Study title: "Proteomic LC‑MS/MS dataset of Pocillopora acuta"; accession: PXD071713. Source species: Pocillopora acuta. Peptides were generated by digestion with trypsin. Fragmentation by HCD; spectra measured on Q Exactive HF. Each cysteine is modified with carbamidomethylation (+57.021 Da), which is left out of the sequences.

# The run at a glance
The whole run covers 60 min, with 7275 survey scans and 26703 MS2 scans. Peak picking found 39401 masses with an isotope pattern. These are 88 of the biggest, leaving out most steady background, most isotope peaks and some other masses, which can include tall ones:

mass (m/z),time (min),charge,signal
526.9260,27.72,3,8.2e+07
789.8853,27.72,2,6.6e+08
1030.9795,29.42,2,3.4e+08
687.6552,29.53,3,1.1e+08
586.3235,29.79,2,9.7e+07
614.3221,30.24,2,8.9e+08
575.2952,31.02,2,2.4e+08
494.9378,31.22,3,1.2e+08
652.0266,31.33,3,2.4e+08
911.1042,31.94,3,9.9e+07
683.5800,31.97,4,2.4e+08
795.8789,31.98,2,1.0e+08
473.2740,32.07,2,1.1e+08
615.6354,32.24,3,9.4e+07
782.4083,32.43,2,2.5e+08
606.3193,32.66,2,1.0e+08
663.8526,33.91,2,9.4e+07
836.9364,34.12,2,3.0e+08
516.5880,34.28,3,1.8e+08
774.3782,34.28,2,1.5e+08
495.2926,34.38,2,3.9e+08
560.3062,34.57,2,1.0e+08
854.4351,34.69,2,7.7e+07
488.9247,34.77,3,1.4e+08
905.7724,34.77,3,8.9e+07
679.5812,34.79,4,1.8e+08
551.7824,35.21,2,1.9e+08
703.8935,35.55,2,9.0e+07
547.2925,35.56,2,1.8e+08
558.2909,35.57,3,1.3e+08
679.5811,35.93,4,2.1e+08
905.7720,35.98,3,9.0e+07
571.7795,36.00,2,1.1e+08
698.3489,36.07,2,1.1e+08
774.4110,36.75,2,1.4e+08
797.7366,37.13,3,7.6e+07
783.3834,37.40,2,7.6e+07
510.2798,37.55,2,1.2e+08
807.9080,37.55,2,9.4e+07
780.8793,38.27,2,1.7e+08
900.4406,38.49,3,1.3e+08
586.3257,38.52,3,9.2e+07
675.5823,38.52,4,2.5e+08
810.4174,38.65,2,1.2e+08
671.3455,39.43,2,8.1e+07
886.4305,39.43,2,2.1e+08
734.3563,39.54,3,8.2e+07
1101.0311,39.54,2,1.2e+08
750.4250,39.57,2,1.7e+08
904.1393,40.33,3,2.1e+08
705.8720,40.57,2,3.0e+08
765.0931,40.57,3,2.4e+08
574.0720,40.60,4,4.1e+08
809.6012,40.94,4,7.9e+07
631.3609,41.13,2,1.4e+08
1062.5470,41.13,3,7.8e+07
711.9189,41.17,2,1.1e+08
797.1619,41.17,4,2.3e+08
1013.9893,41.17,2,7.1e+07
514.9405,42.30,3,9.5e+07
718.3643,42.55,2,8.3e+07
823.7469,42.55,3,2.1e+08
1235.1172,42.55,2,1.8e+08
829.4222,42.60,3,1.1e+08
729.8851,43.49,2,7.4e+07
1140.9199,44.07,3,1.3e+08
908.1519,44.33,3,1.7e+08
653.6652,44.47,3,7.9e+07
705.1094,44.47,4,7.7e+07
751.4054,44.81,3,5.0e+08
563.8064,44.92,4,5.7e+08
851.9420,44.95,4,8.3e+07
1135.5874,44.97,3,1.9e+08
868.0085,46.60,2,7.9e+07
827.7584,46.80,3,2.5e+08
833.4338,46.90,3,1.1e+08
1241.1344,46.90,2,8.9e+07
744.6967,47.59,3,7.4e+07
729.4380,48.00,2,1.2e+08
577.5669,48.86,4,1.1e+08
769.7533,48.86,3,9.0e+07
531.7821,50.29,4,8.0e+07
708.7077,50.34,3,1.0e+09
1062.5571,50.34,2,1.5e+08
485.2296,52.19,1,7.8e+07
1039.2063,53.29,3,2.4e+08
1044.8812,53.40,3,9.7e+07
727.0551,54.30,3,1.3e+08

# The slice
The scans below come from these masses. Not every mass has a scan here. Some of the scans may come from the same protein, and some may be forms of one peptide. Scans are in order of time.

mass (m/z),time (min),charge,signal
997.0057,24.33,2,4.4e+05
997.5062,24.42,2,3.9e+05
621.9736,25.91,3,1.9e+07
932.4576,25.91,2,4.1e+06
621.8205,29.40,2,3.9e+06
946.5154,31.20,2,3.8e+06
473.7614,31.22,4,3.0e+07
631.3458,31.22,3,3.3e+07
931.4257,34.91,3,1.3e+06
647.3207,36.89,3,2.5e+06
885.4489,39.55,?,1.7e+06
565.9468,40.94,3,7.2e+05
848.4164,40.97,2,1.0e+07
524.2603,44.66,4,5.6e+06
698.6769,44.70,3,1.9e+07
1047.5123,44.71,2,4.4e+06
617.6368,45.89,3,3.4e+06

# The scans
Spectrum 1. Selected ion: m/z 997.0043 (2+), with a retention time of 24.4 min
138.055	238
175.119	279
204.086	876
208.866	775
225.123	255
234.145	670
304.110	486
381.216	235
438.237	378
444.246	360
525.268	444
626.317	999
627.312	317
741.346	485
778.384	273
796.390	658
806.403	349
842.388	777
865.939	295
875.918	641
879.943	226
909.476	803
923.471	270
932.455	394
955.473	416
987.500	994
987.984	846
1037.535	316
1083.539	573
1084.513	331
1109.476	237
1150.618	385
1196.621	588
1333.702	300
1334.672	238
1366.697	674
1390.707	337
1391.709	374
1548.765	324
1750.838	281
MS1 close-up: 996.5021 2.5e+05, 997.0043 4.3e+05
Ranking:
  KISDASGHLQITDTSGFSK at M+1 - 65%
  KLSDASGHLQITDTSGFSK at M+1 - 30%
Mass alone cannot separate the I and L versions.
Fragment matches, assuming the first: y6 = 626.317; parent-H2O 2+ = 987.500; parent-NH3 2+ = 987.984; b9 = 909.476; y8 = 842.388; b13 = 1366.697; y2 = 234.145; b8 = 796.390; y17 2+ = 875.918; y11 = 1196.621; y10 = 1083.539; y7 = 741.346; y5 = 525.268; y9 = 955.473; y18 2+ = 932.455; b11 = 1150.618; y4 = 438.237; y13 iso1 = 1391.709; b4 = 444.246; b16 2+ = 806.403; y13 = 1390.707; y15 = 1548.765; b10 = 1037.535; y17 = 1750.838; b8-H2O = 778.384; y3 = 381.216; b17 2+ = 879.943

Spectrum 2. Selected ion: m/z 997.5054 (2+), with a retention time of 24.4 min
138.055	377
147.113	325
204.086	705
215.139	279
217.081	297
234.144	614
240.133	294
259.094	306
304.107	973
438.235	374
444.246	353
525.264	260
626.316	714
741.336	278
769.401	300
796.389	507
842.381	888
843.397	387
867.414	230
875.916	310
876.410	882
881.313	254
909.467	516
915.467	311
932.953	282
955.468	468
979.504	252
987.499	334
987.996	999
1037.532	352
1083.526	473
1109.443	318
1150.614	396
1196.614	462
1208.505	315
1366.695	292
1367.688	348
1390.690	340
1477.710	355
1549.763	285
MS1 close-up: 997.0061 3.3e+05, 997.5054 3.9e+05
Ranking:
  KISDASGHLQITDTSGFSK at M+2 - 65%
  KLSDASGHLQITDTSGFSK at M+2 - 30%
Mass alone cannot separate the I and L versions.
Fragment matches, assuming the first: parent-NH3 2+ = 987.996; y8 = 842.381; y17 2+ iso1 = 876.410; y6 = 626.316; y2 = 234.144; b9 = 909.467; b8 = 796.389; y10 = 1083.526; y9 = 955.468; y11 = 1196.614; b11 = 1150.614; y4 = 438.235; y14 = 1477.710; b4 = 444.246; b10 = 1037.532; b13 iso1 = 1367.688; y13 = 1390.690; parent-H2O 2+ = 987.499; y1 = 147.113; y17 2+ = 875.916; TD internal = 217.081; b13 = 1366.695; IT internal = 215.139; y7 = 741.336; y5 = 525.264; y17-NH3 2+ = 867.414

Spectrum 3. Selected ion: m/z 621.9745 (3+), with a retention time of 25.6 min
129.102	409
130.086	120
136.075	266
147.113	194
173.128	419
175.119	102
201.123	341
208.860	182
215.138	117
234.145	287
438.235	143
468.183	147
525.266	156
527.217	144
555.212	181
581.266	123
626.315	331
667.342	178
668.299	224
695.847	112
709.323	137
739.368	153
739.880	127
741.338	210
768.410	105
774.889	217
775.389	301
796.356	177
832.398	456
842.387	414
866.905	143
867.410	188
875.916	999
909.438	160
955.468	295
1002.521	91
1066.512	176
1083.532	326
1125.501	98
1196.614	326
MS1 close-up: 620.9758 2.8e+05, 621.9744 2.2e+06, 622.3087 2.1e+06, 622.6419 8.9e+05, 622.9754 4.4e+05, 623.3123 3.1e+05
Ranking:
  LSDASGHLQITDTSGFSK - 50%
  ISDASGHLQITDTSGFSK - 50%
Mass alone cannot separate the I and L versions.
Fragment matches, assuming the first: y17 2+ = 875.916; y16 2+ = 832.398; a2 = 173.128; y8 = 842.387; y1-H2O = 129.102; b2 = 201.123; y6 = 626.315; y11 = 1196.614; y10 = 1083.532; y15 2+ iso1 = 775.389; y9 = 955.468; y2 = 234.145; b7 = 668.299; y15 2+ = 774.889; y7 = 741.338; y1 = 147.113; y17-NH3 2+ = 867.410; y12 2+ = 667.342; y10-NH3 = 1066.512; b9 = 909.438; y5 = 525.266; y14 2+ = 739.368; y4 = 438.235; y17-H2O 2+ = 866.905; y1-NH3 = 130.086; IT internal = 215.138; y13 2+ = 695.847

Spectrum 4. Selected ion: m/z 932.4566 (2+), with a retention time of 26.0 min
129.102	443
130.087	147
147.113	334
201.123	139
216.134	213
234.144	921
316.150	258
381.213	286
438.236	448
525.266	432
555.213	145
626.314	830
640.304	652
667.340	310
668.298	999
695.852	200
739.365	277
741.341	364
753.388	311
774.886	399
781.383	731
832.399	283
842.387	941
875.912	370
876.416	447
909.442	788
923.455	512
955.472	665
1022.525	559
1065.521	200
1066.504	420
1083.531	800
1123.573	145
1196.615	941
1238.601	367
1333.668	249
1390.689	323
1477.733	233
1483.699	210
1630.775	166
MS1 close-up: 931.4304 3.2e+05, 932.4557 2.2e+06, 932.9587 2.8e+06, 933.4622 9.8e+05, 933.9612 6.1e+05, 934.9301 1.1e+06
Ranking:
  LSDASGHLQITDTSGFSK - 50%
  ISDASGHLQITDTSGFSK - 50%
Mass alone cannot separate the I and L versions.
Fragment matches, assuming the first: b7 = 668.298; y8 = 842.387; y11 = 1196.615; y2 = 234.144; y6 = 626.314; y10 = 1083.531; b9 = 909.442; b8 = 781.383; y9 = 955.472; a7 = 640.304; b10 = 1022.525; parent-H2O 2+ = 923.455; y4 = 438.236; y17 2+ iso1 = 876.416; y1-H2O = 129.102; y5 = 525.266; y10-NH3 = 1066.504; y15 2+ = 774.886; y17 2+ = 875.912; b12 = 1238.601; y7 = 741.341; y1 = 147.113; y13 = 1390.689; a8 = 753.388; y12 2+ = 667.340; y3 = 381.213; y16 2+ = 832.399; y14 2+ = 739.365; b3 = 316.150; y12 = 1333.668; y14 = 1477.733; y2-H2O = 216.134; b15 = 1483.699; y10-H2O = 1065.521; y13 2+ = 695.852; b16 = 1630.775; y1-NH3 = 130.087; b11 = 1123.573; b2 = 201.123

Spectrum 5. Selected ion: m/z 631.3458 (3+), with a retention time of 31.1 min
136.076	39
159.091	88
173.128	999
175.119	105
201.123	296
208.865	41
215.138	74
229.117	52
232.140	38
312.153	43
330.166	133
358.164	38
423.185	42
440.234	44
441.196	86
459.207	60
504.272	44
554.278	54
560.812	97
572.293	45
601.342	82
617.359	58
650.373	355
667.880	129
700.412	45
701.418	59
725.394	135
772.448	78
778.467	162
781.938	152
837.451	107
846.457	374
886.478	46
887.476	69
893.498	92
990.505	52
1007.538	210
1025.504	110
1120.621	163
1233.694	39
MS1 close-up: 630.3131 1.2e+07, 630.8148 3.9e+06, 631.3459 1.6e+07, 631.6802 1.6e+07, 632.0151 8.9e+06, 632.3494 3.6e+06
Ranking:
  TVELDTLLNDKPIQHR - 99%
Fragment matches: a2 = 173.128; y14 2+ = 846.457; y5 = 650.373; b2 = 201.123; y8 = 1007.538; y9 = 1120.621; y6 = 778.467; y13 2+ = 781.938; y12 2+ = 725.394; b3 = 330.166; y11 2+ = 667.880; y14-H2O 2+ = 837.451; y1 = 175.119; y9 2+ = 560.812; y7 = 893.498; TL internal = 215.138; y15-NH3 2+ = 887.476; ELDT internal = 459.207; y10 2+ = 617.359; VE internal = 229.117; y8-NH3 = 990.505; y3 = 440.234; y8 2+ = 504.272; b3-H2O = 312.153

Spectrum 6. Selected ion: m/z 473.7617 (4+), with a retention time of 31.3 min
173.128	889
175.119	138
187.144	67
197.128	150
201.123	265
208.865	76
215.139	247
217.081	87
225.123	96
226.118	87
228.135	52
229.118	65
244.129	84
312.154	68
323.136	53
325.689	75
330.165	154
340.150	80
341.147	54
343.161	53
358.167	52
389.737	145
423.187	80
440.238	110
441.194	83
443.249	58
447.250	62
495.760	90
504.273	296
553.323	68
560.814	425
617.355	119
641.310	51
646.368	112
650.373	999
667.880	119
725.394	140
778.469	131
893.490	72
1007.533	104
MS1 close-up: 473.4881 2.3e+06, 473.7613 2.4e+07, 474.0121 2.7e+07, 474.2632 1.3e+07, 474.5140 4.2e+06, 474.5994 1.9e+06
Same neutral mass as scan 5, at another charge and at about the same time. The peaks in common include that scan's y6, y7, y8, y8 2+, y9 2+, y10 2+, y11 2+ and y12 2+.
Ranking:
  TVELDTLLNDKPIQHR - 99%
Fragment matches: y5 = 650.373; a2 = 173.128; y9 2+ = 560.814; y8 2+ = 504.273; b2 = 201.123; TL internal = 215.139; b3 = 330.165; TL-H2O internal = 197.128; y6 2+ = 389.737; y12 2+ = 725.394; y1 = 175.119; y6 = 778.469; y10 2+ = 617.355; y11 2+ = 667.880; y3 = 440.238; y8 = 1007.533; y8-NH3 2+ = 495.760; DT internal = 217.081; DK internal = 244.129; y5 2+ = 325.689; y7 = 893.490; b3-H2O = 312.154; y4 = 553.323; TL-CO internal = 187.144; VE internal = 229.118; y7 2+ = 447.250; b4 = 443.249; LND internal = 343.161; LN internal = 228.135; b6-H2O = 641.310

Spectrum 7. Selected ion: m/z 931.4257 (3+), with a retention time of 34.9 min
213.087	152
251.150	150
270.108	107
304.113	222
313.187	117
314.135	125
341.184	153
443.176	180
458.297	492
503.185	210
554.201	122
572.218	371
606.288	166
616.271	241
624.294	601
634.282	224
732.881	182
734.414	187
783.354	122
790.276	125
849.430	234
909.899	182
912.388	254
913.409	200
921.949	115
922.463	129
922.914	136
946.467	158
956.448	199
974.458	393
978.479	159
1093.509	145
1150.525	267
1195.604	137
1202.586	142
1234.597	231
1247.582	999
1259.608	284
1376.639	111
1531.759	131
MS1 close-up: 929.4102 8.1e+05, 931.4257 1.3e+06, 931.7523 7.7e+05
Ranking:
  EGGYGGLPSGVPDTEEPGDEDFEPTIK - 90%
Fragment matches: y11 = 1247.582; y11 2+ = 624.294; y4 = 458.297; b11 = 974.458; PDTEE internal = 572.218; y10 = 1150.525; b7-H2O = 616.271; y7 = 849.430; b7 = 634.282; b6-H2O = 503.185; b11-H2O = 956.448; y6 = 734.414; y16 2+ = 909.899; PDTE internal = 443.176; a7 = 606.288; y8 = 978.479; a11 = 946.467; PSGV internal = 341.184; PD internal = 213.087; y9 = 1093.509; PDT internal = 314.135; y12 = 1376.639; PGD internal = 270.108

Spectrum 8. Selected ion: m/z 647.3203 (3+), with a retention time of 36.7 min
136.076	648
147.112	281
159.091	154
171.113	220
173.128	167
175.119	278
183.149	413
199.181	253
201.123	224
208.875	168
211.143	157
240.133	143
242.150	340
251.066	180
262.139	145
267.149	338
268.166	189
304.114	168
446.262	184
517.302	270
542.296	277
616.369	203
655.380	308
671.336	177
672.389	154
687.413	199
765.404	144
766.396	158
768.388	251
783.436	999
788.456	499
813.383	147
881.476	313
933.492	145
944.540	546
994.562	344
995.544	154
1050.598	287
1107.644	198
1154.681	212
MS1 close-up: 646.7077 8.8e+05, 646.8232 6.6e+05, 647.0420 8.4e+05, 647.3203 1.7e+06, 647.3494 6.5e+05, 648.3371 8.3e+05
Ranking:
  FFDGDSYIILNTYKDK at M+1 - 90%
Fragment matches: imm(Y) = 136.076; y8 = 994.562; a2 = 267.149; y7 = 881.476; y1 = 147.112; y6 = 768.388; y9 = 1107.644; y2 = 262.139; y13 2+ = 765.404

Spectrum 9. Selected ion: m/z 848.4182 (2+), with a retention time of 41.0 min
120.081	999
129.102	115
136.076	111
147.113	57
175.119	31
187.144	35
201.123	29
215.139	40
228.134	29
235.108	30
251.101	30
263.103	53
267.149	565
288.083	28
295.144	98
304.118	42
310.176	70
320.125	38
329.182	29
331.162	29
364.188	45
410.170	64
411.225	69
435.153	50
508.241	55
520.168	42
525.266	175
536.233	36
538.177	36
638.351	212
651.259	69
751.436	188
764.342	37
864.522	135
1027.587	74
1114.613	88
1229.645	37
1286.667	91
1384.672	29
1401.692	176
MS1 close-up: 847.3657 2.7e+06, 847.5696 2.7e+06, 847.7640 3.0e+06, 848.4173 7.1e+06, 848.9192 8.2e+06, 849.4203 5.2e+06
Ranking:
  FFDGDSYIILNTYK - 99%
Fragment matches: imm(F) = 120.081; a2 = 267.149; y5 = 638.351; y6 = 751.436; y12 = 1401.692; y4 = 525.266; y7 = 864.522; y1-H2O = 129.102; imm(Y) = 136.076; b2 = 295.144; y11 = 1286.667; y9 = 1114.613; y8 = 1027.587; y2 = 310.176; y3 = 411.225; b3 = 410.170; y1 = 147.113; y4-NH3 = 508.241; FD internal = 263.103; FDGD internal = 435.153; SYI internal = 364.188; FDG internal = 320.125; y10 = 1229.645; SY internal = 251.101; FD-CO internal = 235.108; y12-NH3 = 1384.672; LN internal = 228.134; LNT internal = 329.182; DGD internal = 288.083

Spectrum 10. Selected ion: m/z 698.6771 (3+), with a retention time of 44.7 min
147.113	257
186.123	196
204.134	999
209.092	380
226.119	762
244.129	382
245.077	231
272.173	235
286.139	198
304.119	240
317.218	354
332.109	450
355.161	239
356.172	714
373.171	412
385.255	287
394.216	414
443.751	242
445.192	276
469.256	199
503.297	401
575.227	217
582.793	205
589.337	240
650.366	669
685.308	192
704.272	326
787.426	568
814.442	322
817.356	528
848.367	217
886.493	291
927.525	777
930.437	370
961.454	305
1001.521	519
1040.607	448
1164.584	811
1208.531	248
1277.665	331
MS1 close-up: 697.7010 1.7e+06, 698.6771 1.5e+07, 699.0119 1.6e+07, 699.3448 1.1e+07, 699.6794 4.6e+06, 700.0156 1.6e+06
Ranking:
  DKESDELLYDVHFWIGK - 99%
Fragment matches: y2 = 204.134; y9 = 1164.584; b2-H2O = 226.119; y5 = 650.366; y6 = 787.426; b7 = 817.356; y8 = 1001.521; ESD internal = 332.109; y6 2+ = 394.216; b3 = 373.171; y4 = 503.297; b2 = 244.129; b8 = 930.437; y3 = 317.218; y10 = 1277.665; b6 = 704.272; y7 = 886.493; SDEL internal = 445.192; y1 = 147.113; b10 = 1208.531; y7 2+ = 443.751; b3-H2O = 355.161; DE internal = 245.077; b5 = 575.227; y9 2+ = 582.793; y2-H2O = 186.123

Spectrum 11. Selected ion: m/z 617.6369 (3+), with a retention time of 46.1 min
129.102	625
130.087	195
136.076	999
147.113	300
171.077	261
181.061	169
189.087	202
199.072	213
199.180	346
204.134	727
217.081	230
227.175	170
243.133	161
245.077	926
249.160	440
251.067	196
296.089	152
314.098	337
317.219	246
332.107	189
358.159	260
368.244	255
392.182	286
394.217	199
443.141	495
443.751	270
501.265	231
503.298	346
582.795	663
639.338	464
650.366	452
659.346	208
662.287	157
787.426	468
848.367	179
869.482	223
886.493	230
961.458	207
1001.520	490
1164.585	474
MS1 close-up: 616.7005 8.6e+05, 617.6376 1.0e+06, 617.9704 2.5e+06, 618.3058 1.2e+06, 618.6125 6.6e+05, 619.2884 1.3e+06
Relative to scan 10, the neutral mass is about 243.12 Da lighter. Shared peaks include scan 10's y5, y6, y6 2+, y7, y7 2+, y8, y9 and y9 2+. Shifted by that mass: that scan's b5 to 332.107 (b3 here).
Ranking:
  ESDELLYDVHFWIGK - 99%
Fragment matches: imm(Y) = 136.076; DE internal = 245.077; y2 = 204.134; y9 2+ = 582.795; y1-H2O = 129.102; b4-H2O = 443.141; y8 = 1001.520; y9 = 1164.585; y6 = 787.426; y10 2+ = 639.338; y5 = 650.366; LL-CO internal = 199.180; y4 = 503.298; b3-H2O = 314.098; y1 = 147.113; LYD internal = 392.182; y7 2+ = 443.751; DEL internal = 358.159; y3 = 317.219; y8 2+ = 501.265; y7 = 886.493; b2 = 217.081; b2-H2O = 199.072; a2 = 189.087; y6 2+ = 394.217; y1-NH3 = 130.087; b3 = 332.107; LL internal = 227.175; EL internal = 243.133

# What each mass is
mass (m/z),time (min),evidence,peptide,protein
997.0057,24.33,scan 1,KISDASGHLQITDTSGFSK at M+1 (I or L uncertain),Gelsolin-like domain-containing protein (A0AAU9W0B7)
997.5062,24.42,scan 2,KISDASGHLQITDTSGFSK at M+2 (I or L uncertain),Gelsolin-like domain-containing protein (A0AAU9W0B7)
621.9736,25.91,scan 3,LSDASGHLQITDTSGFSK (I or L uncertain),Gelsolin-like domain-containing protein (A0AAU9W0B7)
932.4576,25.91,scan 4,LSDASGHLQITDTSGFSK (I or L uncertain),Gelsolin-like domain-containing protein (A0AAU9W0B7)
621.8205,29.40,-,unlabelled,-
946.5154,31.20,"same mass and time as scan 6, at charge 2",TVELDTLLNDKPIQHR,Gelsolin-like domain-containing protein (A0AAU9W0B7)
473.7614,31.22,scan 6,TVELDTLLNDKPIQHR,Gelsolin-like domain-containing protein (A0AAU9W0B7)
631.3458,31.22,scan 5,TVELDTLLNDKPIQHR,Gelsolin-like domain-containing protein (A0AAU9W0B7)
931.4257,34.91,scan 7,EGGYGGLPSGVPDTEEPGDEDFEPTIK,Gelsolin-like domain-containing protein (A0AAU9W0B7)
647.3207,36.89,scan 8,FFDGDSYIILNTYKDK at M+1,Gelsolin-like domain-containing protein (A0AAU9W0B7)
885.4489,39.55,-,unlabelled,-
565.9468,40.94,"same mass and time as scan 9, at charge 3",FFDGDSYIILNTYK,Gelsolin-like domain-containing protein (A0AAU9W0B7)
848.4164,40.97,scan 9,FFDGDSYIILNTYK,Gelsolin-like domain-containing protein (A0AAU9W0B7)
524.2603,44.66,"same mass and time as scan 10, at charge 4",DKESDELLYDVHFWIGK,Gelsolin-like domain-containing protein (A0AAU9W0B7)
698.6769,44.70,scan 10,DKESDELLYDVHFWIGK,Gelsolin-like domain-containing protein (A0AAU9W0B7)
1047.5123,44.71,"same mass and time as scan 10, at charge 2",DKESDELLYDVHFWIGK,Gelsolin-like domain-containing protein (A0AAU9W0B7)
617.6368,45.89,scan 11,ESDELLYDVHFWIGK,Gelsolin-like domain-containing protein (A0AAU9W0B7)

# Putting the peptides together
- Scans 1, 2, 3, 4, 5, 6, 7, 8, 9, 10 and 11: 8 peptides of Gelsolin-like domain-containing protein (PMEA_00025899, A0AAU9W0B7, Pocillopora meandrina). These scans cover residues 70-100, 114-129 and 243-288 of its 355 residues.